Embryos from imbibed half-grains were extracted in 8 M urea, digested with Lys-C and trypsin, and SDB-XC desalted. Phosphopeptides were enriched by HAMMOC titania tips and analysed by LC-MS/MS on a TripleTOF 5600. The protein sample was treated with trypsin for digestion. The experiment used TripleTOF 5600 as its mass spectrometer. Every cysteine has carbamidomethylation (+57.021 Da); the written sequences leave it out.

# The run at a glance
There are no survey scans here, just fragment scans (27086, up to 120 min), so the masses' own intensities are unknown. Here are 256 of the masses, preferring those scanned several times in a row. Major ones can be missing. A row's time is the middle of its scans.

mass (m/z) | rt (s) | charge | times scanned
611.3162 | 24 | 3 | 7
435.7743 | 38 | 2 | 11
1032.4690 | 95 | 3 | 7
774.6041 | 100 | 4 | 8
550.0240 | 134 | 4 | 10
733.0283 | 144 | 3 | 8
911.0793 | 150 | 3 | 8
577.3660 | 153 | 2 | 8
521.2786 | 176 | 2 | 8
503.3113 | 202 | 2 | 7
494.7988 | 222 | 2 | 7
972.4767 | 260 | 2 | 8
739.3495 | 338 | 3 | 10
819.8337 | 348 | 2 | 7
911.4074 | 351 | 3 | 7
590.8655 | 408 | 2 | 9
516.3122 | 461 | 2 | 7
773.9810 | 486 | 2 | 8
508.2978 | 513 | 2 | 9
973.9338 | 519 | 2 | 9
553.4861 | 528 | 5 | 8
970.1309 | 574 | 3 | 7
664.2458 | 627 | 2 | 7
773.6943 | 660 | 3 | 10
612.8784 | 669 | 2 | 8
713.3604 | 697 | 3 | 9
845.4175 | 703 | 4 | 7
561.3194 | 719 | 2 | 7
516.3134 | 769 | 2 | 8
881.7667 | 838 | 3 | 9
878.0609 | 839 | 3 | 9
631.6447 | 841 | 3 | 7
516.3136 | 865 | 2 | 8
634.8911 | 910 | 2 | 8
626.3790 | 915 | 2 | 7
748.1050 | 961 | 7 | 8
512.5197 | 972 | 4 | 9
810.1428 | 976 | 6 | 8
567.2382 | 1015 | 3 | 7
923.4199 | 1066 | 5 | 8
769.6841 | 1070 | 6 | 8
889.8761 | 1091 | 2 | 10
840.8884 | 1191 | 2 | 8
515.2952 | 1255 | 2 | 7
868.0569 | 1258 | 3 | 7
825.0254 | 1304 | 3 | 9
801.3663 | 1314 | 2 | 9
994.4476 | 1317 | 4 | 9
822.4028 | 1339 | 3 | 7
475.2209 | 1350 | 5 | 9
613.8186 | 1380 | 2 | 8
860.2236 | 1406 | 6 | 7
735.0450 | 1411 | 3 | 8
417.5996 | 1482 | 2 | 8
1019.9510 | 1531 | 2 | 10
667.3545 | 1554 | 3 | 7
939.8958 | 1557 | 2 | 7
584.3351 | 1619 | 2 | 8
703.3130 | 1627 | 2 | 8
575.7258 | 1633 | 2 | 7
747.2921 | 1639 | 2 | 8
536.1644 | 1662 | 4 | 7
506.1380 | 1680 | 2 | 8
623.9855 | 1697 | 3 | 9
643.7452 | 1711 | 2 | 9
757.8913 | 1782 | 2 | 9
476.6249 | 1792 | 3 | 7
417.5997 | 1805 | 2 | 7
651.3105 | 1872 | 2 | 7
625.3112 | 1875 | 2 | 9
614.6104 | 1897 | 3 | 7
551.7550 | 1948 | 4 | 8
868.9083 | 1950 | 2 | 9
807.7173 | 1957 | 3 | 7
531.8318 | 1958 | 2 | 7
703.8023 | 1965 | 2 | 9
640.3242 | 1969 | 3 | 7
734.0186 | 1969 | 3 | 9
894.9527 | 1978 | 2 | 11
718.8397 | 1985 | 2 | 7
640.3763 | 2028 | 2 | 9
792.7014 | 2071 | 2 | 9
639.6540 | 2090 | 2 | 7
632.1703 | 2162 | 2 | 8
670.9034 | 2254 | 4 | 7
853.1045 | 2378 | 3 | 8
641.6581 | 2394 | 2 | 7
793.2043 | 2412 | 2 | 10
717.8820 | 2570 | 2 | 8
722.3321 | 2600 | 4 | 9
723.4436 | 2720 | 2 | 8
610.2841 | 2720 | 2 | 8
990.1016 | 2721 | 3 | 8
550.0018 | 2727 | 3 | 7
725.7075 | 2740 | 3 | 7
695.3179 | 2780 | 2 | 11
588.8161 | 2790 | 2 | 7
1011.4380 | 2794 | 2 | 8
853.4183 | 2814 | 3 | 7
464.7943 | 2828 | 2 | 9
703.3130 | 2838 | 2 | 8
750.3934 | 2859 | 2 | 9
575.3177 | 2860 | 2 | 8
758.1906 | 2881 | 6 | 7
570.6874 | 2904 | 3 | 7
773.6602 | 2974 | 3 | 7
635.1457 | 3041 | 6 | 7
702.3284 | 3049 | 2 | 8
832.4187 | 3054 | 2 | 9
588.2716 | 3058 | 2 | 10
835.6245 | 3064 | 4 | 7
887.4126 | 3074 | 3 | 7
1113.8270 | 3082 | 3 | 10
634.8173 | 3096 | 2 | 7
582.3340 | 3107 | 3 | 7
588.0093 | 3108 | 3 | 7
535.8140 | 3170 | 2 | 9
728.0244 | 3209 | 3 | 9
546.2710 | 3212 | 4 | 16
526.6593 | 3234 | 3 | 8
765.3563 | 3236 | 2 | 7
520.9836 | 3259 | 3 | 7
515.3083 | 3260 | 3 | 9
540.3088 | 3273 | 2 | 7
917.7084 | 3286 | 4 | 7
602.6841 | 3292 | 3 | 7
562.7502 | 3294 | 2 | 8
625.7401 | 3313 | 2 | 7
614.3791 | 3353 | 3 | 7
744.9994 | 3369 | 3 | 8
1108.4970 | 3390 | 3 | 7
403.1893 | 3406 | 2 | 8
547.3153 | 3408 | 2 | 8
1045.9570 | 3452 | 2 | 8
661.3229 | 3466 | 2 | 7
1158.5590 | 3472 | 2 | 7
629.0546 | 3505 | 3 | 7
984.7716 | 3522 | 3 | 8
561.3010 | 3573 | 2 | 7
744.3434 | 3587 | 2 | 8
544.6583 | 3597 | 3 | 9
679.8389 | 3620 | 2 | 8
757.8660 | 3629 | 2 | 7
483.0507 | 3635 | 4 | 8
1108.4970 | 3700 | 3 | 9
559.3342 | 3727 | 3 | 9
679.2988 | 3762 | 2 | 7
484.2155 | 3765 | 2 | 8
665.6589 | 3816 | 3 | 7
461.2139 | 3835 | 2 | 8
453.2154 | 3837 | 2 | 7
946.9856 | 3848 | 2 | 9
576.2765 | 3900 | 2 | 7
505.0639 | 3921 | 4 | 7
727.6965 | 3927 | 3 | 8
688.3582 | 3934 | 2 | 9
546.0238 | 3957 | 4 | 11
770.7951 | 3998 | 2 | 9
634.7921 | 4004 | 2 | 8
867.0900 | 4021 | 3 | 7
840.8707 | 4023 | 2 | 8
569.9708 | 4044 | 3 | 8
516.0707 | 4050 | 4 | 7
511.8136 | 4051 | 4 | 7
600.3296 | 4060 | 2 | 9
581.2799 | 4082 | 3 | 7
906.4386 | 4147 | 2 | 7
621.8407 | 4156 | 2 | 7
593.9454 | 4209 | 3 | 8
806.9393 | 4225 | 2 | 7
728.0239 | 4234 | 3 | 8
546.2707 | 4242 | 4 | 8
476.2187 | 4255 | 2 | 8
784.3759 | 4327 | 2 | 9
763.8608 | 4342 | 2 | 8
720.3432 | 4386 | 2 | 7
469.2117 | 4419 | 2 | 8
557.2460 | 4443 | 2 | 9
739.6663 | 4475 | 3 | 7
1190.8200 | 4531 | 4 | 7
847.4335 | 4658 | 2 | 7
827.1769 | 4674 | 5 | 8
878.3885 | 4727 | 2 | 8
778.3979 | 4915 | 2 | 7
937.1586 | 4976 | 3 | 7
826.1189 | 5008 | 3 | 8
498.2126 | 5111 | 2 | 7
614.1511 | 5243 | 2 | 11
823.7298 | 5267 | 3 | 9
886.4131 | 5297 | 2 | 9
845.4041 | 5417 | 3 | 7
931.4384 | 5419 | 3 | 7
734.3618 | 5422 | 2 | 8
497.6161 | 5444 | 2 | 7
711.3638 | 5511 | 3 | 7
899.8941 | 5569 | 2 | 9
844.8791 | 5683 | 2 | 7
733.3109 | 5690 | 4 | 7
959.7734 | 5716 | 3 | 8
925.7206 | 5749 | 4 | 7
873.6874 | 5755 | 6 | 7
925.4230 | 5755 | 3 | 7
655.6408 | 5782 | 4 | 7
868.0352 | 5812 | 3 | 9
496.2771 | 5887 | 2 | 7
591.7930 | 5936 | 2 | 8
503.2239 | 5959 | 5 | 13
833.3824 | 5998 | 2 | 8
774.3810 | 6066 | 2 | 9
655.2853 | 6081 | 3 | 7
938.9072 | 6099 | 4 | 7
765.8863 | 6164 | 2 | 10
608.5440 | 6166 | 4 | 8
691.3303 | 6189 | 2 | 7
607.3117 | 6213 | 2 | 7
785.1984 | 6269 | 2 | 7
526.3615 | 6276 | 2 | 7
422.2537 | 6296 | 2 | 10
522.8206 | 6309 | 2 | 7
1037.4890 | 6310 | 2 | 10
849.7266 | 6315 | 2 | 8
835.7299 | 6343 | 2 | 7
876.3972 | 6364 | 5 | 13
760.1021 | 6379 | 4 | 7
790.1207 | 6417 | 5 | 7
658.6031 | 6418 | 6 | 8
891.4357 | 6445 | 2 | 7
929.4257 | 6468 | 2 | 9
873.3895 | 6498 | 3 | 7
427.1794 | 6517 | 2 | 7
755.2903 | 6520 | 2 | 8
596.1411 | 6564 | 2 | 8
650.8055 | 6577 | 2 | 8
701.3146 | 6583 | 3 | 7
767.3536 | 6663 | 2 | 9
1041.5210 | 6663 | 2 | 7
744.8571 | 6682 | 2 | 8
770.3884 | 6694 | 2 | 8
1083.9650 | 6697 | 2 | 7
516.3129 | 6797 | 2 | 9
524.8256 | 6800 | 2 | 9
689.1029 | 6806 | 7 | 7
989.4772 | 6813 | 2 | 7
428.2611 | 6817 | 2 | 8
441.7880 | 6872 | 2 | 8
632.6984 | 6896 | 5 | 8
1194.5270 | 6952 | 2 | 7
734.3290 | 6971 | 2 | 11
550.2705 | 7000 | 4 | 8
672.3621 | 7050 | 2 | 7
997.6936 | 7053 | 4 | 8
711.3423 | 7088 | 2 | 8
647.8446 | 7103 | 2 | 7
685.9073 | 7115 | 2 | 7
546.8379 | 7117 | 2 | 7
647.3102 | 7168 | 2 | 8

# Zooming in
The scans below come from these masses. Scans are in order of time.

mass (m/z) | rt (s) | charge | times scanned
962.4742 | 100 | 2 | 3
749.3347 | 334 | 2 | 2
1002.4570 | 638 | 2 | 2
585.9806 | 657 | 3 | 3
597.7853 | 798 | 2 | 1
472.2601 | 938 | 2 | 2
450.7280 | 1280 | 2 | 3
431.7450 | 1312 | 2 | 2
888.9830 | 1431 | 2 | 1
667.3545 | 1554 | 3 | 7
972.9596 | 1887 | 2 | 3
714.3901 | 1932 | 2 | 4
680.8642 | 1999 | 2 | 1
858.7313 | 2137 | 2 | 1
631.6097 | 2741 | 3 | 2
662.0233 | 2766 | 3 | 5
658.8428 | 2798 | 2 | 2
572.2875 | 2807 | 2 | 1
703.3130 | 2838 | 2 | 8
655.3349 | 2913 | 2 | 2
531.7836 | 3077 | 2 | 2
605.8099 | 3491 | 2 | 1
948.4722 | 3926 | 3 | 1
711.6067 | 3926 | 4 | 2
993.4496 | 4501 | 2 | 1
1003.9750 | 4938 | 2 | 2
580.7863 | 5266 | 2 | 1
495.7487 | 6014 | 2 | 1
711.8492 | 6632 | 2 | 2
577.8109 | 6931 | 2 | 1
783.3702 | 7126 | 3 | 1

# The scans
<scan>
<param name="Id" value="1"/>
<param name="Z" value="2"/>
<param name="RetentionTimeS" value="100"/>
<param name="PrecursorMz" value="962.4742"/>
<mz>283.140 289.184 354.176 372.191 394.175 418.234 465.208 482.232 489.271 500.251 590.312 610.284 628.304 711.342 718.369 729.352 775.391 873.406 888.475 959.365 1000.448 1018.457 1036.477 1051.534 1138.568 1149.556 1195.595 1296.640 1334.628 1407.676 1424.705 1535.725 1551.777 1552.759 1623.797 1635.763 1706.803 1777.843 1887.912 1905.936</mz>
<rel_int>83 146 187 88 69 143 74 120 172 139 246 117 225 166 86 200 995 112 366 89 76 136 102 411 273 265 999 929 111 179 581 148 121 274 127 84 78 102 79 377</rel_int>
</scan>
Peak assignments:
| m/z | ion |
|---|---|
| 289.184 | y3 +AAK |
| 418.234 | y4 +E |
| 489.271 | y5 +A |
| 590.312 | y6 +T |
| 718.369 | y7 +Q |
| 775.391 | y8 +G |
| 888.475 | y9 +I |
| 1051.534 | y10 +Y |
| 1138.568 | y11 +S |
| 1195.595 | y12 +G |
| 1296.640 | y13 +T |
| 1424.705 | y14 +Q |
| 1552.759 | y15 +Q |
| 1623.797 | y16 +A |
| 372.191 | b5 |
| 500.251 | b6 +Q |
| 628.304 | b7 +Q |
| 729.352 | b8 +T |
| 873.406 | b10 +GS |
| 1036.477 | b11 +Y |
| 1149.556 | b12 +I |
| 1334.628 | b14 +GQ |
| 1635.763 | b17 +TAE |
| 1706.803 | b18 +A |
| 1777.843 | b19 +A |
| 1407.676 | y14-NH3 |
| 1535.725 | y15-NH3 |
| 283.140 | b4-H2O |
| 354.176 | b5-H2O |
| 482.232 | b6-H2O |
| 610.284 | b7-H2O |
| 711.342 | b8-H2O |
| 1018.457 | b11-H2O |
Peptide call: AAGTAQQTGSYIGQTAEAAK
Reliability: 0.99
Close rivals: -

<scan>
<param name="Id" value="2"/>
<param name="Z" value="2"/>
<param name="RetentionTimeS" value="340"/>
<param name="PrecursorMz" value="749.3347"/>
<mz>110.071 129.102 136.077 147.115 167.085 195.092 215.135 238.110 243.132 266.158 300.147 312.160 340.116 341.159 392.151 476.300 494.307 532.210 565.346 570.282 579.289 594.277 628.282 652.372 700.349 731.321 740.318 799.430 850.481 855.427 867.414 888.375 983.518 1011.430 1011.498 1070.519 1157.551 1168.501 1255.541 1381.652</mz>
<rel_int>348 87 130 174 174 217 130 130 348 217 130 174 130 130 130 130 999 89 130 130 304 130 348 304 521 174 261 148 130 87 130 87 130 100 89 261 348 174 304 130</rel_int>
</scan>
Peak assignments:
| m/z | ion |
|---|---|
| 147.115 | y1 +K |
| 494.307 | y4 +PLH |
| 565.346 | y5 +A |
| 652.372 | y6 +S |
| 1168.501 | y10 |
| 1255.541 | y11 +S |
| 628.282 | y11(2+) |
| 243.132 | b2 +LE |
| 129.102 | y1-H2O |
| 476.300 | y4-H2O |
| 1070.519 | y10-H3PO4 |
| 1157.551 | y11-H3PO4 |
| 579.289 | y11-H3PO4(2+) |
| 312.160 | b3-H2O |
| 215.135 | a2 |
| 700.349 | p-H3PO4(2+) |
| 740.318 | p-H2O(2+) |
| 110.071 | imm H |
Peptide call: LESSDS[Phospho]FSAPLHK
Reliability: 0.70
Close rivals: LESS[Phospho]DSFSAPLHK 0.20
The peaks do not settle the modification site.

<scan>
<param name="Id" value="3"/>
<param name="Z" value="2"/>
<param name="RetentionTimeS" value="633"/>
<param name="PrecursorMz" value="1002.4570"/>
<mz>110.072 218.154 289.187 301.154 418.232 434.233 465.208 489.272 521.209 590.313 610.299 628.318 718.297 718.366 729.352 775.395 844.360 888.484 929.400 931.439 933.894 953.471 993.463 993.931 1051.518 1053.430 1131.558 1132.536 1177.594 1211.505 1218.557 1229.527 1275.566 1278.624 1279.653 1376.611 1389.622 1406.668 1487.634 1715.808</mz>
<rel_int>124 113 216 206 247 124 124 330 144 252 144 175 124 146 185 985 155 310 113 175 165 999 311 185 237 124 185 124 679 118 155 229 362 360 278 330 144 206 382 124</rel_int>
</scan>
Against scan 1, the neutral mass is about 79.97 Da heavier. The peaks in common include that scan's b8, y3, y4, y5, y6, y7, y8 and y9. Shifted by that mass: scan 1's b12 to 1229.527, y11 to 1218.557, y12 to 1275.566, y13 to 1376.611.
Peak assignments:
| m/z | ion |
|---|---|
| 218.154 | y2 +AK |
| 289.187 | y3 +A |
| 418.232 | y4 +E |
| 489.272 | y5 +A |
| 590.313 | y6 +T |
| 718.366 | y7 +Q |
| 775.395 | y8 +G |
| 888.484 | y9 +I |
| 1218.557 | y11 +S[Phospho]Y |
| 1275.566 | y12 +G |
| 1376.611 | y13 +T |
| 301.154 | b4 |
| 729.352 | b8 |
| 1229.527 | b12 |
| 1177.594 | y12-H3PO4 |
| 1278.624 | y13-H3PO4 |
| 1406.668 | y14-H3PO4 |
| 1487.634 | y14-NH3 |
| 610.299 | b7-H2O |
| 1131.558 | b12-H3PO4 |
| 1211.505 | b12-H2O |
| 953.471 | p-H3PO4(2+) |
| 993.463 | p-H2O(2+) |
| 993.931 | p-NH3(2+) |
Peptide call: AAGTAQQTGS[Phospho]YIGQTAEAAK
Reliability: 0.98
Close rivals: -

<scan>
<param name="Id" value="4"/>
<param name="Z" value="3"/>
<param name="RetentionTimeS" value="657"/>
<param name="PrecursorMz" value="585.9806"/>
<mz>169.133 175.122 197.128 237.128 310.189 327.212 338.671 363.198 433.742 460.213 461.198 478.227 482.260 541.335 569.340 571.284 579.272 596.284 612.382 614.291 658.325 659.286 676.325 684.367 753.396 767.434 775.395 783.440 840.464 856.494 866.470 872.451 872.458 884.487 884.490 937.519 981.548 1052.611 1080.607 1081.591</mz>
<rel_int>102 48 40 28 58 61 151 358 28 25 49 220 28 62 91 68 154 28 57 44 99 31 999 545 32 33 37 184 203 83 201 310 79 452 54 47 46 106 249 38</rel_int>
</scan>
Peak assignments:
| m/z | ion |
|---|---|
| 363.198 | y3 +STR |
| 478.227 | y4 +D |
| 579.272 | y5 +T |
| 676.325 | y6 +P |
| 338.671 | y6(2+) |
| 775.395 | y7 +V |
| 872.451 | y8 +P |
| 327.212 | b3 +IGR |
| 569.340 | b5 +IE |
| 684.367 | b6 +D |
| 783.440 | b7 +V |
| 884.487 | b8 +T |
| 981.548 | b9 +P |
| 1080.607 | b10 +V |
| 460.213 | y4-H2O |
| 461.198 | y4-NH3 |
| 658.325 | y6-H2O |
| 310.189 | b3-NH3 |
| 866.470 | b8-H2O |
| 433.742 | b8-H2O(2+) |
| 482.260 | b9-H2O(2+) |
| 856.494 | a8 |
| 1052.611 | a10 |
| 169.133 | int. PV-CO |
| 197.128 | int. PV |
Peptide call: IGRIEDVTPVPTDSTR
Reliability: 0.99
Close rivals: -

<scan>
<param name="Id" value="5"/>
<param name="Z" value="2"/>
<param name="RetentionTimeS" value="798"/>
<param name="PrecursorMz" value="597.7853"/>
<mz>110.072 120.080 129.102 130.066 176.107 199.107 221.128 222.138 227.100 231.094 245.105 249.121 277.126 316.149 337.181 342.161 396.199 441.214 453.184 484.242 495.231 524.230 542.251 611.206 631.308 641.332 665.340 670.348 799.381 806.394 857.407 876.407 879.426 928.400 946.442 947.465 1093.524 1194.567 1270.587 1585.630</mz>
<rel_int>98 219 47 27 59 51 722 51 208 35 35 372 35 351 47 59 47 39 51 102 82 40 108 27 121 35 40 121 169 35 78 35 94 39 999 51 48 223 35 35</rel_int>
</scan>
Peak assignments:
| m/z | ion |
|---|---|
| 316.149 | y3 +PEA |
| 542.251 | y5 +PE |
| 670.348 | y6 +K |
| 799.381 | y7 +E |
| 946.442 | y8 +F |
| 1093.524 | y9 +F |
| 249.121 | b2 +TF |
| 396.199 | b3 +F |
| 879.426 | b7 |
| 524.230 | y5-H2O |
| 221.128 | a2 |
| 1194.567 | p |
| 484.242 | int. EKPE |
| 120.080 | imm F |
Peptide call: TFFEKPEPEA
Reliability: 0.99
Close rivals: -

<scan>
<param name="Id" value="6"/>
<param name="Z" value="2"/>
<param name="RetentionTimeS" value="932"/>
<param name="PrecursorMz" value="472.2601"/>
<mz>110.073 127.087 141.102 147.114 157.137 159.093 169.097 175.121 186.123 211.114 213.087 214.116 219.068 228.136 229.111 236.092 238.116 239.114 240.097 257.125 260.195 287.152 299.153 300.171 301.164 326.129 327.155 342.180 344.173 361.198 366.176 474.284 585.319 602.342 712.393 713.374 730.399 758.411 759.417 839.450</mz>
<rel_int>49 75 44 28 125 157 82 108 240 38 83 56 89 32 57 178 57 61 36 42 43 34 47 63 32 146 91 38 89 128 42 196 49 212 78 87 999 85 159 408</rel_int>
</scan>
Peak assignments:
| m/z | ion |
|---|---|
| 175.121 | y1 +R |
| 361.198 | y2 +W |
| 474.284 | y3 +L |
| 602.342 | y4 +Q |
| 730.399 | y5 +Q |
| 214.116 | b2 +NV |
| 342.180 | b3 +Q |
| 344.173 | y2-NH3 |
| 585.319 | y4-NH3 |
| 713.374 | y5-NH3 |
| 186.123 | a2 |
| 228.136 | int. VQ |
| 257.125 | int. QQ |
| 300.171 | int. LW |
| 159.093 | imm W |
Peptide call: NVQQLWR
Reliability: 0.99
Close rivals: -

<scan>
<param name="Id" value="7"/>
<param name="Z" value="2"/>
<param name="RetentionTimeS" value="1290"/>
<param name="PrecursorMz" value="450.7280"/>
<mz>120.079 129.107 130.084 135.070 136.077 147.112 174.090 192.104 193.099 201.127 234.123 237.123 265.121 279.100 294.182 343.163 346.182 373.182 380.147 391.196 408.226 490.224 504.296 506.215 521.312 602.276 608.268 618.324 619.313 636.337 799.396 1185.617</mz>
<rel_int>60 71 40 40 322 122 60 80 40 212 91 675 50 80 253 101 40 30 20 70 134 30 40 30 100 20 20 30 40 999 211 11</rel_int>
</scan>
Peak assignments:
| m/z | ion |
|---|---|
| 147.112 | y1 +K |
| 294.182 | y2 +F |
| 408.226 | y3 +N |
| 521.312 | y4 +L |
| 636.337 | y5 +D |
| 799.396 | y6 +Y |
| 265.121 | b2 +TY |
| 380.147 | b3 +D |
| 391.196 | y3-NH3 |
| 618.324 | y5-H2O |
| 619.313 | y5-NH3 |
| 237.123 | a2 |
| 279.100 | int. YD |
| 343.163 | int. DLN |
| 120.079 | imm F |
| 136.077 | imm Y |
Peptide call: TYDLNFK
Reliability: 0.99
Close rivals: -

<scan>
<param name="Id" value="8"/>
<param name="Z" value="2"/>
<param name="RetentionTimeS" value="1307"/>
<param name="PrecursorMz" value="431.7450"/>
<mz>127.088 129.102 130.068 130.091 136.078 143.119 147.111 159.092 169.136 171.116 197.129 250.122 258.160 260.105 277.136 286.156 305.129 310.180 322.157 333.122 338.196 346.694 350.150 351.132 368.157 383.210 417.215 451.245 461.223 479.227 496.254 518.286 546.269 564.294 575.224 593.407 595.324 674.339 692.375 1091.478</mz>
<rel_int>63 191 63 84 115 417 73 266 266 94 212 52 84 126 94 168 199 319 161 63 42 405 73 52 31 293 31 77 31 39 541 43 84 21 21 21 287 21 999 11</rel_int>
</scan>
Peak assignments:
| m/z | ion |
|---|---|
| 147.111 | y1 +K |
| 310.180 | y2 +Y |
| 496.254 | y3 +W |
| 595.324 | y4 +V |
| 692.375 | y5 +P |
| 346.694 | y5(2+) |
| 129.102 | y1-H2O |
| 479.227 | y3-NH3 |
| 143.119 | a2 |
| 197.129 | int. VP |
| 258.160 | int. VW-CO |
| 286.156 | int. VW |
| 322.157 | int. WY-CO |
| 350.150 | int. WY |
| 383.210 | int. PVW |
| 546.269 | int. PVWY |
| 136.078 | imm Y |
| 159.092 | imm W |
Peptide call: AVPVWYK
Reliability: 0.99
Close rivals: -

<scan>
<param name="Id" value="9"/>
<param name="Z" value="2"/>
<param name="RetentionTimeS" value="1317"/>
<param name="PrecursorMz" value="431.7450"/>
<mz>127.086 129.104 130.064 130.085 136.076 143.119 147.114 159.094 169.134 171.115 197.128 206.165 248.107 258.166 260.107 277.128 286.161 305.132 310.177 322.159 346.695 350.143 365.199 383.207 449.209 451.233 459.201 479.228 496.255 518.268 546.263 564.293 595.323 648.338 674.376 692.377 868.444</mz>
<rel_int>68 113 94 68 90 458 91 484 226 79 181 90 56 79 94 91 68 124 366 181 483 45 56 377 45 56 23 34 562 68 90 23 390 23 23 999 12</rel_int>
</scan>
Same precursor as scan 8 and at about the same time. The peaks in common include scan 8's y1, y2, y3, y4, y5 and y5(2+).
Peak assignments:
| m/z | ion |
|---|---|
| 147.114 | y1 +K |
| 310.177 | y2 +Y |
| 496.255 | y3 +W |
| 595.323 | y4 +V |
| 692.377 | y5 +P |
| 346.695 | y5(2+) |
| 171.115 | b2 +AV |
| 129.104 | y1-H2O |
| 130.085 | y1-NH3 |
| 479.228 | y3-NH3 |
| 143.119 | a2 |
| 169.134 | int. VP-CO |
| 197.128 | int. VP |
| 383.207 | int. PVW |
| 136.076 | imm Y |
| 159.094 | imm W |
Peptide call: AVPVWYK
Reliability: 0.99
Close rivals: -

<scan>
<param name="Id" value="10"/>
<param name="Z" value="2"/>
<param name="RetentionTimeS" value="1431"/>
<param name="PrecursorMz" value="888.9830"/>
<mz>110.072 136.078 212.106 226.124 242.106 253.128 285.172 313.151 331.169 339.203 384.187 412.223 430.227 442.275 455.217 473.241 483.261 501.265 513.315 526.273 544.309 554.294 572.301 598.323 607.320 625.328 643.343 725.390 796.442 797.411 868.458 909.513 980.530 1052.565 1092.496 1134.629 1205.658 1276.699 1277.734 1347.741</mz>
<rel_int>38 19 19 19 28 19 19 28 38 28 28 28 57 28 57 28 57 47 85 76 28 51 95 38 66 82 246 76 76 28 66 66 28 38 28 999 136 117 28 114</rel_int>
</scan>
Peak assignments:
| m/z | ion |
|---|---|
| 442.275 | y4 |
| 513.315 | y5 +A |
| 725.390 | y7 +PD |
| 796.442 | y8 +A |
| 909.513 | y9 +I |
| 1134.629 | y12 +PGA |
| 1205.658 | y13 +A |
| 1276.699 | y14 +A |
| 1347.741 | y15 +A |
| 430.227 | b5 |
| 501.265 | b6 +A |
| 572.301 | b7 +A |
| 643.343 | b8 +A |
| 797.411 | b10 +PG |
| 868.458 | b11 +A |
| 1052.565 | b13 +IA |
| 313.151 | b4-H2O |
| 412.223 | b5-H2O |
| 483.261 | b6-H2O |
| 554.294 | b7-H2O |
| 625.328 | b8-H2O |
| 544.309 | a7 |
| 339.203 | int. PGAI |
Peptide call: ASTAVAAAPGAIAPDAPAVR
Reliability: 0.99
Close rivals: -

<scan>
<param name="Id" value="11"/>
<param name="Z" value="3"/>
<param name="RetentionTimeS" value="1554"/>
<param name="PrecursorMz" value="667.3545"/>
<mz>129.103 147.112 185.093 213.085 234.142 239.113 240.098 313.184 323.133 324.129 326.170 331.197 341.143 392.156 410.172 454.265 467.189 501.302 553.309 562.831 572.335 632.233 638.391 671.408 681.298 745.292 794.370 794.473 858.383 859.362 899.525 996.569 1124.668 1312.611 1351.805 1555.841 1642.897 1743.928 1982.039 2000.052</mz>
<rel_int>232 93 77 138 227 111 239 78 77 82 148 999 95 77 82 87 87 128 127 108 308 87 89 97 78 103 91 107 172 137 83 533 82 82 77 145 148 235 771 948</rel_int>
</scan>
Peak assignments:
| m/z | ion |
|---|---|
| 147.112 | y1 +K |
| 234.142 | y2 +S |
| 331.197 | y3 +P |
| 501.302 | y5 +GI |
| 572.335 | y6 +A |
| 671.408 | y7 +V |
| 899.525 | y9 +DL |
| 996.569 | y10 +P |
| 1124.668 | y11 +K |
| 562.831 | y11(2+) |
| 1351.805 | y14 +GGI |
| 1555.841 | y16 +GM[Oxidation] |
| 1642.897 | y17 +S |
| 1743.928 | y18 +T |
| 129.103 | y1-H2O |
| 313.184 | y3-H2O |
| 239.113 | b2-H2O |
| 240.098 | b2-NH3 |
| 341.143 | b3-NH3 |
| 632.233 | b6-NH3 |
| 745.292 | b8-H2O |
| 858.383 | b9-H2O |
| 859.362 | b9-NH3 |
| 1312.611 | b13-NH3 |
| 2000.052 | p |
| 185.093 | int. PS |
| 213.085 | int. PD |
| 326.170 | int. PDL |
| 454.265 | int. IKPD |
Peptide call: QQTSGM[Oxidation]GGIKPDLVAGIPSK
Reliability: 0.99
Close rivals: -

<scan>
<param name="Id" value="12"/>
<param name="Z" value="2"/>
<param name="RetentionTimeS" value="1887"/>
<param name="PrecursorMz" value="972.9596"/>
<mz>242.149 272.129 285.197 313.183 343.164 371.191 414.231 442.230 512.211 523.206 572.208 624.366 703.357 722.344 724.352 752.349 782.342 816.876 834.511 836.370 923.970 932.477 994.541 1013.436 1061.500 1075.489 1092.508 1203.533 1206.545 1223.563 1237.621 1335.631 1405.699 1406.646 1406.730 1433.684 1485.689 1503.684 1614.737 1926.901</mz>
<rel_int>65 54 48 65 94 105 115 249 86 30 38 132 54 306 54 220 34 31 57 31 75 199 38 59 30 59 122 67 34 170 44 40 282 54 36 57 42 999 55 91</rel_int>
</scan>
Peak assignments:
| m/z | ion |
|---|---|
| 512.211 | y4 |
| 722.344 | y6 +PI |
| 932.477 | y8 +PL |
| 1092.508 | y9 +C |
| 1406.646 | y12 +ANE |
| 1503.684 | y13 +P |
| 752.349 | y13(2+) |
| 816.876 | y14(2+) +E |
| 242.149 | b3 +VAA |
| 313.183 | b4 +A |
| 442.230 | b5 +E |
| 724.352 | b8 +PAN |
| 1013.436 | b10 +EC |
| 1223.563 | b12 +PL |
| 1433.684 | b14 +PI |
| 414.231 | y4-H3PO4 |
| 624.366 | y6-H3PO4 |
| 834.511 | y8-H3PO4 |
| 994.541 | y9-H3PO4 |
| 1075.489 | y9-NH3 |
| 1203.533 | y10-H2O |
| 1237.621 | y11-H3PO4 |
| 1405.699 | y13-H3PO4 |
| 1485.689 | y13-H2O |
| 703.357 | y13-H3PO4(2+) |
| 1614.737 | y14-H2O |
| 836.370 | b9-NH3 |
| 1206.545 | b12-NH3 |
| 923.970 | p-H3PO4(2+) |
| 572.208 | int. PANEC |
Peptide call: VAAAEPANECPLPIS[Phospho]PTK
Reliability: 0.65
Close rivals: VAAAEPANECPLPISPT[Phospho]K 0.30
The peaks do not settle the modification site.

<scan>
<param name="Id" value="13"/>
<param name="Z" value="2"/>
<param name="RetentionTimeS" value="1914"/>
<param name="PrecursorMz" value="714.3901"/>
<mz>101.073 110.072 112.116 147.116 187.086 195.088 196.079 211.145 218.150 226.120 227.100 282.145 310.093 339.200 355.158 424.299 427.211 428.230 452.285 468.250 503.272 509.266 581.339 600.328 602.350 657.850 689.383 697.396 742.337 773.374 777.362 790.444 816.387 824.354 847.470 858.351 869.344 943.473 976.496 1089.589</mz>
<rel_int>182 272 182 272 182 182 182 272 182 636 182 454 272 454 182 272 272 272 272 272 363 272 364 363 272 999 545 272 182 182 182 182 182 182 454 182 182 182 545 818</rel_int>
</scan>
Peak assignments:
| m/z | ion |
|---|---|
| 218.150 | y2 +AK |
| 602.350 | y6 |
| 689.383 | y7 +S |
| 976.496 | y10 +EGT |
| 1089.589 | y11 +L |
| 657.850 | y13(2+) +PQ |
| 211.145 | b2 +LP |
| 339.200 | b3 +Q |
| 452.285 | b4 +L |
| 581.339 | b5 +E |
| 226.120 | int. PQ |
Peptide call: LPQLEGTSVEGVAK
Reliability: 0.99
Close rivals: -

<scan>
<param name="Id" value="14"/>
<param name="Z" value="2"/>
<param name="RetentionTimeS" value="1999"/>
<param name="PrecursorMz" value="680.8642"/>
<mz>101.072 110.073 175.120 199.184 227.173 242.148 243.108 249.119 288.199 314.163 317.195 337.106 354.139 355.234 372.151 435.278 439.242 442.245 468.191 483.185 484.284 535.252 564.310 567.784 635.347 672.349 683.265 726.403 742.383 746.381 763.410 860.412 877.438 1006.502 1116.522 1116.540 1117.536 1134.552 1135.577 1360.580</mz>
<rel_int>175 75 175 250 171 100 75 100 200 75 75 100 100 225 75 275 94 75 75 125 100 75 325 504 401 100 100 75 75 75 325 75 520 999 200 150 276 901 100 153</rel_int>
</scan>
Peak assignments:
| m/z | ion |
|---|---|
| 175.120 | y1 +R |
| 288.199 | y2 +L |
| 435.278 | y3 +F |
| 564.310 | y4 +E |
| 635.347 | y5 +A |
| 763.410 | y6 +Q |
| 877.438 | y7 +N |
| 1006.502 | y8 +E |
| 1134.552 | y9 +Q |
| 567.784 | y9(2+) |
| 227.173 | b2 +LI |
| 355.234 | b3 +Q |
| 484.284 | b4 +E |
| 746.381 | y6-NH3 |
| 860.412 | y7-NH3 |
| 1116.540 | y9-H2O |
| 1117.536 | y9-NH3 |
| 199.184 | a2 |
| 672.349 | p-NH3(2+) |
| 242.148 | int. IQ |
| 243.108 | int. NQ |
| 354.139 | int. QEN-H2O |
| 372.151 | int. QEN |
| 101.072 | imm Q |
Peptide call: LIQENQAEFLR
Reliability: 0.99
Close rivals: -

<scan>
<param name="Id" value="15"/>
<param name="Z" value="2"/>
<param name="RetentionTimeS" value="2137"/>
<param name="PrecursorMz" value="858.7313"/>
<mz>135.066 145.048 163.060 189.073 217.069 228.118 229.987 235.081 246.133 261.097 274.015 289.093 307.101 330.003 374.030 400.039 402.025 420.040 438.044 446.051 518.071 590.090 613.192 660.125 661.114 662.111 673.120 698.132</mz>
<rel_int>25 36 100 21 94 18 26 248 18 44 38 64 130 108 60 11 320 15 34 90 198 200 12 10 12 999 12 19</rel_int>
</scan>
Peak assignments: none
Peptide call: not identified

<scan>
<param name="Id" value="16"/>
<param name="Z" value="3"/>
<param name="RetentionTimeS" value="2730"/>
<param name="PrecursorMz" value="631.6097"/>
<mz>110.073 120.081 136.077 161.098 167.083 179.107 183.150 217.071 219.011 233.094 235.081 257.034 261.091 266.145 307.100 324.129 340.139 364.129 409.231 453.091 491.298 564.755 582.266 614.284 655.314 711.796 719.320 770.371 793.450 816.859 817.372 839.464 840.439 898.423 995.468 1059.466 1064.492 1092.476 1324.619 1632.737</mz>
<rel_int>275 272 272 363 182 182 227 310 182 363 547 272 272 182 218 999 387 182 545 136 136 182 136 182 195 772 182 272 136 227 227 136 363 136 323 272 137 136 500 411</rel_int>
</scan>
Peak assignments:
| m/z | ion |
|---|---|
| 409.231 | y3 +PHR |
| 719.320 | y5 +YM[Oxidation] |
| 711.796 | y12(2+) |
| 1632.737 | y14 +PL |
| 816.859 | y14(2+) |
| 261.091 | b2 +EM |
| 1059.466 | b10 |
| 898.423 | y8-CH4SO |
| 995.468 | y9-CH4SO |
| 564.755 | y10-H3PO4(2+) |
| 614.284 | y11-H3PO4(2+) |
| 1324.619 | y12-H3PO4 |
| 340.139 | b3-H2O |
| 233.094 | a2 |
| 364.129 | int. PVS[Phospho] |
| 110.073 | imm H |
| 136.077 | imm Y |
Peptide call: EMPLPVS[Phospho]PGADYM[Oxidation]PHR
Reliability: 0.90
Close rivals: -

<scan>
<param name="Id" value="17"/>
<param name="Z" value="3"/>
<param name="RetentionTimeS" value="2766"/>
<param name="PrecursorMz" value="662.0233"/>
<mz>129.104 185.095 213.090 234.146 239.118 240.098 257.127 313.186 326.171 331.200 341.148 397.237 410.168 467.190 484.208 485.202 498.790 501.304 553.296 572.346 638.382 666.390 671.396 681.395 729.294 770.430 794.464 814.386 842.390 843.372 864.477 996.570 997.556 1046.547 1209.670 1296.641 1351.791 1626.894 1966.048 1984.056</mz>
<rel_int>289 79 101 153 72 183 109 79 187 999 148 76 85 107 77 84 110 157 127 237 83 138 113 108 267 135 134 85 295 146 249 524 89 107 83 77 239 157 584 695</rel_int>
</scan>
Relative to scan 11, the neutral mass is about 15.99 Da lighter. Shared peaks include scan 11's y2, y3, y5, y6, y7, y10 and y14. Shifted by that mass: scan 11's y17 to 1626.894.
Peak assignments:
| m/z | ion |
|---|---|
| 234.146 | y2 +SK |
| 331.200 | y3 +P |
| 501.304 | y5 +GI |
| 572.346 | y6 +A |
| 671.396 | y7 +V |
| 996.570 | y10 +PDL |
| 498.790 | y10(2+) |
| 1351.791 | y14 |
| 770.430 | y16(2+) +GM |
| 1626.894 | y17 +S |
| 864.477 | y18(2+) +T |
| 257.127 | b2 +QQ |
| 129.104 | y1-H2O |
| 313.186 | y3-H2O |
| 239.118 | b2-H2O |
| 240.098 | b2-NH3 |
| 341.148 | b3-NH3 |
| 484.208 | b5-H2O |
| 485.202 | b5-NH3 |
| 729.294 | b8-H2O |
| 842.390 | b9-H2O |
| 843.372 | b9-NH3 |
| 1296.641 | b13-NH3 |
| 1984.056 | p |
| 326.171 | int. PDL |
| 553.296 | int. PDLVAG |
Peptide call: QQTSGMGGIKPDLVAGIPSK
Reliability: 0.99
Close rivals: -

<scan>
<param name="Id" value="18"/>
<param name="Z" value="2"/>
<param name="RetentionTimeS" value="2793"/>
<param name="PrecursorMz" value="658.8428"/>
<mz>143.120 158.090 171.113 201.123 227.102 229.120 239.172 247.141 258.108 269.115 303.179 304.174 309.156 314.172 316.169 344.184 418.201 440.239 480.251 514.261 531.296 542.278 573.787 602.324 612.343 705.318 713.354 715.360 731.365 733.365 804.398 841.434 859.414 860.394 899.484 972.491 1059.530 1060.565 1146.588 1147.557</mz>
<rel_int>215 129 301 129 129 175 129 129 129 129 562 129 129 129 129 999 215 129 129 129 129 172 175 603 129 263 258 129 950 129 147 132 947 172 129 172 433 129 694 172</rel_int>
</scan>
Peak assignments:
| m/z | ion |
|---|---|
| 303.179 | y3 +GAR |
| 418.201 | y4 +D |
| 531.296 | y5 +L |
| 602.324 | y6 +A |
| 731.365 | y7 +E |
| 859.414 | y8 +Q |
| 1059.530 | y10 +SL |
| 1146.588 | y11 +S |
| 573.787 | y11(2+) |
| 171.113 | b2 +AV |
| 715.360 | b7 |
| 899.484 | b9 +AL |
| 158.090 | y1-NH3 |
| 514.261 | y5-NH3 |
| 713.354 | y7-H2O |
| 143.120 | a2 |
| 201.123 | int. SL |
| 258.108 | int. QE |
| 314.172 | int. EAL |
Peptide call: AVSSLQEALDGAR
Reliability: 0.99
Close rivals: -

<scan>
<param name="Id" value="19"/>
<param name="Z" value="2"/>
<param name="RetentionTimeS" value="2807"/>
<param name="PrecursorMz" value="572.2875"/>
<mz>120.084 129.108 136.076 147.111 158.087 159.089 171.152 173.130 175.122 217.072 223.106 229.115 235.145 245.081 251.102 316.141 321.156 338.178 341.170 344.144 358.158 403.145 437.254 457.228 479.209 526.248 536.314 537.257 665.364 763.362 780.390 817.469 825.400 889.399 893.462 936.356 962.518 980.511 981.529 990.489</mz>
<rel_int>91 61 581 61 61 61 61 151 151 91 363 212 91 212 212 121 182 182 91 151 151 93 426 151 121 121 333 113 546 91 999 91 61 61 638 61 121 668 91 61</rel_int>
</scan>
Peak assignments:
| m/z | ion |
|---|---|
| 175.122 | y1 +R |
| 338.178 | y2 +Y |
| 437.254 | y3 +V |
| 536.314 | y4 +V |
| 665.364 | y5 +E |
| 780.390 | y6 +D |
| 893.462 | y7 +L |
| 980.511 | y8 +S |
| 251.102 | b2 +YS |
| 479.209 | b4 +LD |
| 321.156 | y2-NH3 |
| 763.362 | y6-NH3 |
| 223.106 | a2 |
| 344.144 | int. DEV |
| 457.228 | int. LDEV |
| 136.076 | imm Y |
Peptide call: YSLDEVVYR
Reliability: 0.99
Close rivals: -

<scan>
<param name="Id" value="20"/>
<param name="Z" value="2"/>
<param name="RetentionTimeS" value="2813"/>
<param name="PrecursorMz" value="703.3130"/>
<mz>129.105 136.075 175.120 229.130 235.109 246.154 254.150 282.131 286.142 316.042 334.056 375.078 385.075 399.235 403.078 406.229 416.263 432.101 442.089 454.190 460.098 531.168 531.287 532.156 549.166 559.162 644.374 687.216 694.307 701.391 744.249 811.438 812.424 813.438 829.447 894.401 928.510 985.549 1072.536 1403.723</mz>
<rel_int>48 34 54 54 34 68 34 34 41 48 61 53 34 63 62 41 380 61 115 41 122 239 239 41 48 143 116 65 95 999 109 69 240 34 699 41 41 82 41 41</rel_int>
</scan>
Peak assignments:
| m/z | ion |
|---|---|
| 175.120 | y1 +R |
| 246.154 | y2 +A |
| 531.287 | y5 +VAD |
| 644.374 | y6 +L |
| 701.391 | y7 +G |
| 229.130 | y2-NH3 |
| 399.235 | y8-NH3(2+) |
| 687.216 | b6-H2O |
| 744.249 | b7-H2O |
| 694.307 | p-H2O(2+) |
Peptide call: VT[Phospho]SGS[Phospho]IGLVADAR
Reliability: 0.40
Close rivals: VT[Phospho]S[Phospho]GSIGLVADAR 0.35; VTS[Phospho]GS[Phospho]IGLVADAR 0.10
The peaks do not settle the modification site.

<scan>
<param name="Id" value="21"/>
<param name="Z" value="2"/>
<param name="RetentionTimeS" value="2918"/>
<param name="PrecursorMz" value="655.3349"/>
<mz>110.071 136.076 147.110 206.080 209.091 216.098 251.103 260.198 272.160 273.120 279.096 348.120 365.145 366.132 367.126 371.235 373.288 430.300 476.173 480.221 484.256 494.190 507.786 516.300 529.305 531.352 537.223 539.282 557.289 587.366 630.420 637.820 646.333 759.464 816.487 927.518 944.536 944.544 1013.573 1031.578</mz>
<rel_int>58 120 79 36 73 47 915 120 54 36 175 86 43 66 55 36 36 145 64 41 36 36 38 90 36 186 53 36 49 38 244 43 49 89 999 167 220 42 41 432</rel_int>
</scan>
Peak assignments:
| m/z | ion |
|---|---|
| 260.198 | y2 +LK |
| 430.300 | y4 +GL |
| 531.352 | y5 +T |
| 630.420 | y6 +V |
| 759.464 | y7 +E |
| 816.487 | y8 +G |
| 944.544 | y9 +Q |
| 1031.578 | y10 +S |
| 279.096 | b2 +DY |
| 366.132 | b3 +S |
| 494.190 | b4 +Q |
| 371.235 | y7-H2O(2+) |
| 927.518 | y9-NH3 |
| 1013.573 | y10-H2O |
| 348.120 | b3-H2O |
| 476.173 | b4-H2O |
| 251.103 | a2 |
| 646.333 | p-H2O(2+) |
| 216.098 | int. SQ |
| 272.160 | int. TGL |
| 273.120 | int. SQG |
| 136.076 | imm Y |
Peptide call: DYSQGEVTGLLK
Reliability: 0.99
Close rivals: -

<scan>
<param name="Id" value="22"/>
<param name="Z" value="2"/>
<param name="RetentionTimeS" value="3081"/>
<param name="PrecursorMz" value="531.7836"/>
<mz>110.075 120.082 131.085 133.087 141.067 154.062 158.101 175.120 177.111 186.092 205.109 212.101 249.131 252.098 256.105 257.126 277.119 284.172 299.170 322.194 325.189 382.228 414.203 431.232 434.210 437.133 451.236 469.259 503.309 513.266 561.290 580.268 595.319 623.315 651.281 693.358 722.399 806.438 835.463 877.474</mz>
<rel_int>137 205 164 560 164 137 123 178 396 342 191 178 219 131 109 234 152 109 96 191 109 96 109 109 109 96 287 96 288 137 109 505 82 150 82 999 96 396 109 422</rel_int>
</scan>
Peak assignments:
| m/z | ion |
|---|---|
| 175.120 | y1 +R |
| 451.236 | y3 +FE |
| 580.268 | y4 +E |
| 693.358 | y5 +L |
| 806.438 | y6 +L |
| 877.474 | y7 +A |
| 257.126 | b3 +ANA |
| 434.210 | y3-NH3 |
| 595.319 | b6-NH3 |
| 277.119 | int. EF |
| 299.170 | int. NAL |
| 120.082 | imm F |
Peptide call: ANALLEFER
Reliability: 0.99
Close rivals: -

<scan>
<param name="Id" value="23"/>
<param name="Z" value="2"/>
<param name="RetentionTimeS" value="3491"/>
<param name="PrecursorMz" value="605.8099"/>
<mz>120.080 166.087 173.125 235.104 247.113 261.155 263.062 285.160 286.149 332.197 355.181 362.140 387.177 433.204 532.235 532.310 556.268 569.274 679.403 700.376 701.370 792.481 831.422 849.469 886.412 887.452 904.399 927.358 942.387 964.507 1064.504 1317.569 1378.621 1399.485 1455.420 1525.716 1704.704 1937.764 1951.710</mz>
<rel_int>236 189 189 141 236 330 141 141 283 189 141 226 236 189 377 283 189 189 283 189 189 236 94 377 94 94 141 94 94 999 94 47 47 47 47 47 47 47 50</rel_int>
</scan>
Peak assignments:
| m/z | ion |
|---|---|
| 261.155 | y2 +NK |
| 332.197 | y3 +A |
| 532.310 | y5 +SL |
| 849.469 | y8 +GLF |
| 964.507 | y9 +D |
| 556.268 | y10(2+) +M[Oxidation] |
| 247.113 | b2 +VM[Oxidation] |
| 362.140 | b3 +D |
| 532.235 | b5 +GL |
| 1064.504 | b10 |
| 433.204 | int. DGLF |
| 120.080 | imm F |
Peptide call: VM[Oxidation]DGLFSLANK
Reliability: 0.99
Close rivals: -

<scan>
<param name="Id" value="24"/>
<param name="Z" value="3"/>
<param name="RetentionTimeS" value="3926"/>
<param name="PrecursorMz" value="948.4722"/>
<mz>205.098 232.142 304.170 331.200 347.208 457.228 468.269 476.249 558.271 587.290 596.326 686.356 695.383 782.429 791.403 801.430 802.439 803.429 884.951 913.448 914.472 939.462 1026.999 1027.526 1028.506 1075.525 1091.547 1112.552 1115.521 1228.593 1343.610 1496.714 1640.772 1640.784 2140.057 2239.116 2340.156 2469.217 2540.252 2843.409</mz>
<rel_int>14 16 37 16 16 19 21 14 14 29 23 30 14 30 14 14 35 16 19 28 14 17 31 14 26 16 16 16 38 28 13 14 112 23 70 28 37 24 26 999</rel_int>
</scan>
Peak assignments:
| m/z | ion |
|---|---|
| 232.142 | y2 +GR |
| 468.269 | y4 +HV |
| 596.326 | y5 +Q |
| 695.383 | y6 +V |
| 782.429 | y7 +S |
| 1028.506 | y9 +DM |
| 1115.521 | y10 +S |
| 558.271 | y10(2+) |
| 1228.593 | y11 +L |
| 1640.772 | y15 |
| 884.951 | y16(2+) +K |
| 1026.999 | y19(2+) +GVQ |
| 2140.057 | y20 +S |
| 2239.116 | y21 +V |
| 2340.156 | y22 +T |
| 2469.217 | y23 +E |
| 2540.252 | y24 +A |
| 205.098 | b2 +GF |
| 304.170 | b3 +V |
| 791.403 | b8 |
| 1075.525 | b11 +GVQ |
| 587.290 | b6-H2O |
| 686.356 | b7-H2O |
| 2843.409 | p |
Peptide call: GFVAETVSGVQKPEADLSDMSVQHVGR
Reliability: 0.99
Close rivals: -

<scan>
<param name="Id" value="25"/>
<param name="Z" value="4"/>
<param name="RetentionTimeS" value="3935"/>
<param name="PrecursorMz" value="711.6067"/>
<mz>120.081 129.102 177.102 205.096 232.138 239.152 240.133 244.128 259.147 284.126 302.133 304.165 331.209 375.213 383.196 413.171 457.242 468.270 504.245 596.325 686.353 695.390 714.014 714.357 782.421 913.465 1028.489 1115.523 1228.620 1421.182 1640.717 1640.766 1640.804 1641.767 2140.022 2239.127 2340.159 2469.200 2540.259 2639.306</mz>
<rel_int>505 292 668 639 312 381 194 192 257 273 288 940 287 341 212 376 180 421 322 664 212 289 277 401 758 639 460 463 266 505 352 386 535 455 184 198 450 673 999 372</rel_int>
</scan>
The same neutral mass as scan 24, in a different charge state and at about the same time. Shared peaks include that scan's y9, y10, y15, y20, y21, y22, y23 and y24.
Peak assignments:
| m/z | ion |
|---|---|
| 232.138 | y2 +GR |
| 331.209 | y3 +V |
| 468.270 | y4 +H |
| 596.325 | y5 +Q |
| 695.390 | y6 +V |
| 782.421 | y7 +S |
| 913.465 | y8 +M |
| 457.242 | y8(2+) |
| 1028.489 | y9 +D |
| 1115.523 | y10 +S |
| 1228.620 | y11 +L |
| 1640.766 | y15 |
| 2140.022 | y20 |
| 714.014 | y20(3+) |
| 2239.127 | y21 +V |
| 2340.159 | y22 +T |
| 2469.200 | y23 +E |
| 2540.259 | y24 +A |
| 2639.306 | y25 +V |
| 205.096 | b2 +GF |
| 304.165 | b3 +V |
| 504.245 | b5 +AE |
| 383.196 | y7-NH3(2+) |
| 686.353 | b7-H2O |
| 177.102 | a2 |
| 244.128 | int. VSG |
| 302.133 | int. AET |
| 120.081 | imm F |
| 1641.767 | y15 iso1 |
Peptide call: GFVAETVSGVQKPEADLSDMSVQHVGR
Reliability: 0.99
Close rivals: -

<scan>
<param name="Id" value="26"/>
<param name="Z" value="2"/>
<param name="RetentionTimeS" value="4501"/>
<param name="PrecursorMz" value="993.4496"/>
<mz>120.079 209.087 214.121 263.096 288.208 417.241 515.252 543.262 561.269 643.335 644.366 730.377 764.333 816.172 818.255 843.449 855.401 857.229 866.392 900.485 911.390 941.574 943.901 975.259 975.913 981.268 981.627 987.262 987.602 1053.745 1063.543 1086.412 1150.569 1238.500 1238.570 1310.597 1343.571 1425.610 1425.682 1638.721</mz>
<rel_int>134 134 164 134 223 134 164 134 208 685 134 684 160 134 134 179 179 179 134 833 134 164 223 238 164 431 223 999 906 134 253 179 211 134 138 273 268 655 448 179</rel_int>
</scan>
Peak assignments:
| m/z | ion |
|---|---|
| 288.208 | y2 +LR |
| 417.241 | y3 +E |
| 643.335 | y5 +PE |
| 730.377 | y6 +S |
| 843.449 | y7 +L |
| 900.485 | y8 +G |
| 1063.543 | y9 +Y |
| 1150.569 | y10 +S |
| 1310.597 | y11 +C |
| 1425.610 | y12 +D |
| 1638.721 | y14 +NV |
| 855.401 | y15(2+) +A |
| 561.269 | b5 |
| 1086.412 | b9 |
| 1343.571 | b12 +GLS |
| 543.262 | b5-H2O |
| 1238.500 | b11-H2O |
| 120.079 | imm F |
Peptide call: EFANVDCSYGLSPEELR
Reliability: 0.99
Close rivals: -

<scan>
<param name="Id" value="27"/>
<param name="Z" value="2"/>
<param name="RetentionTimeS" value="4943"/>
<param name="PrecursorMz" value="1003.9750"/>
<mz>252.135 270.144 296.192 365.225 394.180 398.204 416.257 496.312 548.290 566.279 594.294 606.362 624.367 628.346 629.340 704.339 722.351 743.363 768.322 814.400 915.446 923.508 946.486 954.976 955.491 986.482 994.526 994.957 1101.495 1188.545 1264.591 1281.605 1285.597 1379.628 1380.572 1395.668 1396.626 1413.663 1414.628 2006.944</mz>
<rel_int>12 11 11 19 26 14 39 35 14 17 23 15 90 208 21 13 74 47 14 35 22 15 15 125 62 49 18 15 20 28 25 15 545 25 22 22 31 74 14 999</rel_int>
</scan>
Peak assignments:
| m/z | ion |
|---|---|
| 416.257 | y4 |
| 628.346 | y6 +PD |
| 743.363 | y7 +D |
| 814.400 | y8 +A |
| 915.446 | y9 +T |
| 986.482 | y10 +A |
| 1101.495 | y11 +D |
| 1188.545 | y12 +S |
| 1285.597 | y13 +P |
| 1413.663 | y14 +Q |
| 394.180 | b3 +ILS[Phospho] |
| 594.294 | b5 +SI |
| 722.351 | b6 +Q |
| 1264.591 | b12 |
| 1379.628 | b13 +D |
| 1395.668 | y14-H2O |
| 1396.626 | y14-NH3 |
| 296.192 | b3-H3PO4 |
| 496.312 | b5-H3PO4 |
| 624.367 | b6-H3PO4 |
| 704.339 | b6-H2O |
| 994.526 | b10-H3PO4 |
| 954.976 | p-H3PO4(2+) |
| 994.957 | p-H2O(2+) |
| 2006.944 | p |
Peptide call: ILS[Phospho]SIQPSDATADPDAGLR
Reliability: 0.90
Close rivals: ILSS[Phospho]IQPSDATADPDAGLR 0.10
The peaks do not settle the modification site.

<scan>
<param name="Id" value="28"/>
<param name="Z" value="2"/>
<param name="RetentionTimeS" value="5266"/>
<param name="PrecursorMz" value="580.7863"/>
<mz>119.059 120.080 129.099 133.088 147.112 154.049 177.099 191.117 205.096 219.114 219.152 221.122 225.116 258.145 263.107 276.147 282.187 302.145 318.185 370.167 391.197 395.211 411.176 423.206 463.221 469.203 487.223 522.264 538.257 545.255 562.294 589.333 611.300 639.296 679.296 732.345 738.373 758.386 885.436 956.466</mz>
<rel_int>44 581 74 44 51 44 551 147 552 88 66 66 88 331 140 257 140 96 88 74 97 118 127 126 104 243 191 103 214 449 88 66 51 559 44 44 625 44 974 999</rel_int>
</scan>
Peak assignments:
| m/z | ion |
|---|---|
| 147.112 | y1 +K |
| 538.257 | y4 +FDE |
| 639.296 | y5 +T |
| 738.373 | y6 +V |
| 885.436 | y7 +F |
| 956.466 | y8 +A |
| 205.096 | b2 +GF |
| 423.206 | b4 +AF |
| 522.264 | b5 +V |
| 258.145 | y2-H2O |
| 177.099 | a2 |
| 120.080 | imm F |
Peptide call: GFAFVTFDEK
Reliability: 0.99
Close rivals: -

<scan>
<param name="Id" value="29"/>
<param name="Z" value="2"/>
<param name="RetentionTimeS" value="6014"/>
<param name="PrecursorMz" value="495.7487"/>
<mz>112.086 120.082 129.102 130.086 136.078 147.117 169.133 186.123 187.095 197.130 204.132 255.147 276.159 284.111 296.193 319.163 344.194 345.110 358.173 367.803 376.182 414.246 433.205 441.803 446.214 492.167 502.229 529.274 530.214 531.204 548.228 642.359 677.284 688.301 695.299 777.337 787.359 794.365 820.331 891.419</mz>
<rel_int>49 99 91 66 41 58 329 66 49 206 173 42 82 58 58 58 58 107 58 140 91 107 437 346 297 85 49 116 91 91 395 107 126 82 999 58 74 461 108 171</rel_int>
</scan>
Peak assignments:
| m/z | ion |
|---|---|
| 204.132 | y2 +GK |
| 319.163 | y3 +D |
| 376.182 | y4 +G |
| 433.205 | y5 +G |
| 548.228 | y6 +N[Deamidated] |
| 695.299 | y7 +F |
| 794.365 | y8 +V |
| 891.419 | y9 +P |
| 446.214 | y9(2+) |
| 197.130 | b2 +VP |
| 296.193 | b3 +V |
| 787.359 | b8 |
| 129.102 | y1-H2O |
| 130.086 | y1-NH3 |
| 186.123 | y2-H2O |
| 358.173 | y4-H2O |
| 530.214 | y6-H2O |
| 531.204 | y6-NH3 |
| 677.284 | y7-H2O |
| 777.337 | y8-NH3 |
| 169.133 | a2 |
| 344.194 | int. PVF |
| 120.082 | imm F |
Peptide call: VPVFN[Deamidated]GGDGK
Reliability: 0.99
Close rivals: -

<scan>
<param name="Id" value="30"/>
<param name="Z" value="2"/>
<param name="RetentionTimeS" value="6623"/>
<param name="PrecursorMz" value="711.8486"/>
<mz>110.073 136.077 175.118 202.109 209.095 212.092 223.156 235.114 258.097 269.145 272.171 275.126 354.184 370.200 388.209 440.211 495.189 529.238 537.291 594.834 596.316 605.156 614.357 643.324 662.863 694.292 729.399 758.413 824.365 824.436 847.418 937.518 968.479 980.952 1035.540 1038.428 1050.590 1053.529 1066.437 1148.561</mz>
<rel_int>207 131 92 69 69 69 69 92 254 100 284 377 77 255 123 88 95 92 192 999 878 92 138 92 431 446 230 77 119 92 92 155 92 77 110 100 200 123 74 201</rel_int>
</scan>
Peak assignments:
| m/z | ion |
|---|---|
| 175.118 | y1 +R |
| 272.171 | y2 +P |
| 694.292 | y6 |
| 1148.561 | y10 |
| 643.324 | y11(2+) +H |
| 275.126 | b2 +HH |
| 388.209 | b3 +I |
| 729.399 | b6 +LLD |
| 596.316 | y6-H3PO4 |
| 824.436 | y8-H3PO4 |
| 937.518 | y9-H3PO4 |
| 1050.590 | y10-H3PO4 |
| 370.200 | b3-H2O |
| 1053.529 | b10-H3PO4 |
| 662.863 | p-H3PO4(2+) |
| 110.073 | imm H |
Peptide call: HHILLDPSAS[Phospho]PR
Reliability: 0.90
Close rivals: HHILLDPS[Phospho]ASPR 0.10
The peaks do not settle the modification site.

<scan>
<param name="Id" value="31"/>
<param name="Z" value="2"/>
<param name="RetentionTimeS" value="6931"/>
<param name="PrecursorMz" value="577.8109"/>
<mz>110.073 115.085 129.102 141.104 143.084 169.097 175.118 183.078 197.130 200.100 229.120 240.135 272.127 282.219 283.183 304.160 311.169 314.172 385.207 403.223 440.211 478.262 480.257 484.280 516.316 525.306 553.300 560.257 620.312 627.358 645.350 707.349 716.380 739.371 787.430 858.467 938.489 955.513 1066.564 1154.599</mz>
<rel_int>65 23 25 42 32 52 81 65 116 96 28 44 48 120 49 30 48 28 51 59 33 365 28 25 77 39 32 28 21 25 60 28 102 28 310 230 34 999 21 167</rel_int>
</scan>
Peak assignments:
| m/z | ion |
|---|---|
| 175.118 | y1 +R |
| 304.160 | y2 +E |
| 403.223 | y3 +V |
| 516.316 | y4 +L |
| 645.350 | y5 +E |
| 716.380 | y6 +A |
| 787.430 | y7 +A |
| 858.467 | y8 +A |
| 955.513 | y9 +P |
| 478.262 | y9(2+) |
| 200.100 | b2 +AQ |
| 627.358 | y5-H2O |
| 314.172 | y5-H2O(2+) |
| 385.207 | y7-H2O(2+) |
| 938.489 | y9-NH3 |
| 1066.564 | y10-NH3 |
| 183.078 | b2-NH3 |
| 169.097 | int. PA |
| 311.169 | int. PAAA |
| 440.211 | int. PAAAE |
Peptide call: AQPAAAELVER
Reliability: 0.99
Close rivals: -

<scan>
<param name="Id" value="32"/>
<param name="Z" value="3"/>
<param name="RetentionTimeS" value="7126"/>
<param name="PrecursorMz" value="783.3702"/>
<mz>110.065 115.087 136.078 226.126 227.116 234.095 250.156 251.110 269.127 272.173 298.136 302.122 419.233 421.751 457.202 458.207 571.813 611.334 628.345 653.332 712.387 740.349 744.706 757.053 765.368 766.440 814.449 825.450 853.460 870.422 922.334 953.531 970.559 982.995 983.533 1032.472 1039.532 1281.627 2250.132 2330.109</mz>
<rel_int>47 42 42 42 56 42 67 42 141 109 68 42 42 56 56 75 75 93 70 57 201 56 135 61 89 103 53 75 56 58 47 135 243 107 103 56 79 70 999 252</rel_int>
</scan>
Peak assignments:
| m/z | ion |
|---|---|
| 272.173 | y2 +PR |
| 250.156 | y4(2+) +AR |
| 628.345 | y5 +E |
| 421.751 | y7(2+) +LT |
| 970.559 | y9 +GA |
| 571.813 | y11(2+) +GD |
| 653.332 | b6 |
| 766.440 | b7 +I |
| 853.460 | b8 +S |
| 1039.532 | b10 +GE |
| 611.334 | y5-NH3 |
| 712.387 | y6-NH3 |
| 825.450 | y7-NH3 |
| 953.531 | y9-NH3 |
| 870.422 | y18-H3PO4(2+) |
| 982.995 | y20-H3PO4(2+) |
| 269.127 | b2-NH3 |
Peptide call: ERPQAAISGES[Phospho]GDGALTEARPR
Reliability: 0.90
Close rivals: -

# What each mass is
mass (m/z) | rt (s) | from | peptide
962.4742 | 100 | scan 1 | AAGTAQQTGSYIGQTAEAAK
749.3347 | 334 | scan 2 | LESSDS[Phospho]FSAPLHK (site uncertain)
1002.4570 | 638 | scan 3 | AAGTAQQTGS[Phospho]YIGQTAEAAK
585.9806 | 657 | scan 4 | IGRIEDVTPVPTDSTR
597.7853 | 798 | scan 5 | TFFEKPEPEA
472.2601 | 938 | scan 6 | NVQQLWR
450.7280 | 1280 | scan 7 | TYDLNFK
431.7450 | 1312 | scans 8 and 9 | AVPVWYK
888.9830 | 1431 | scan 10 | ASTAVAAAPGAIAPDAPAVR
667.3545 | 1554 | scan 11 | QQTSGM[Oxidation]GGIKPDLVAGIPSK
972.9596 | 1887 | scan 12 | VAAAEPANECPLPIS[Phospho]PTK (site uncertain)
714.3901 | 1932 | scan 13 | LPQLEGTSVEGVAK
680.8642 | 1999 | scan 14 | LIQENQAEFLR
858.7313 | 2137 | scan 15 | unassigned
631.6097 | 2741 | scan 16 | EMPLPVS[Phospho]PGADYM[Oxidation]PHR
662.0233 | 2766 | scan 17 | QQTSGMGGIKPDLVAGIPSK
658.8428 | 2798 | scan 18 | AVSSLQEALDGAR
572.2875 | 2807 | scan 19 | YSLDEVVYR
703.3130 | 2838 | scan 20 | VT[Phospho]SGS[Phospho]IGLVADAR (site uncertain)
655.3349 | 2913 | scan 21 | DYSQGEVTGLLK
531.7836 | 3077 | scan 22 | ANALLEFER
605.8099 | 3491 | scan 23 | VM[Oxidation]DGLFSLANK
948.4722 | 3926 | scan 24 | GFVAETVSGVQKPEADLSDMSVQHVGR
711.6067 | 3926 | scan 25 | GFVAETVSGVQKPEADLSDMSVQHVGR
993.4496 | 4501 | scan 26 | EFANVDCSYGLSPEELR
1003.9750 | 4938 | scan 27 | ILS[Phospho]SIQPSDATADPDAGLR (site uncertain)
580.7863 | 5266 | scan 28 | GFAFVTFDEK
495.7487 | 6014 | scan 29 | VPVFN[Deamidated]GGDGK
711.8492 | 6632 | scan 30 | HHILLDPSAS[Phospho]PR (site uncertain)
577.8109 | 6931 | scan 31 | AQPAAAELVER
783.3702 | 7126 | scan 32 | ERPQAAISGES[Phospho]GDGALTEARPR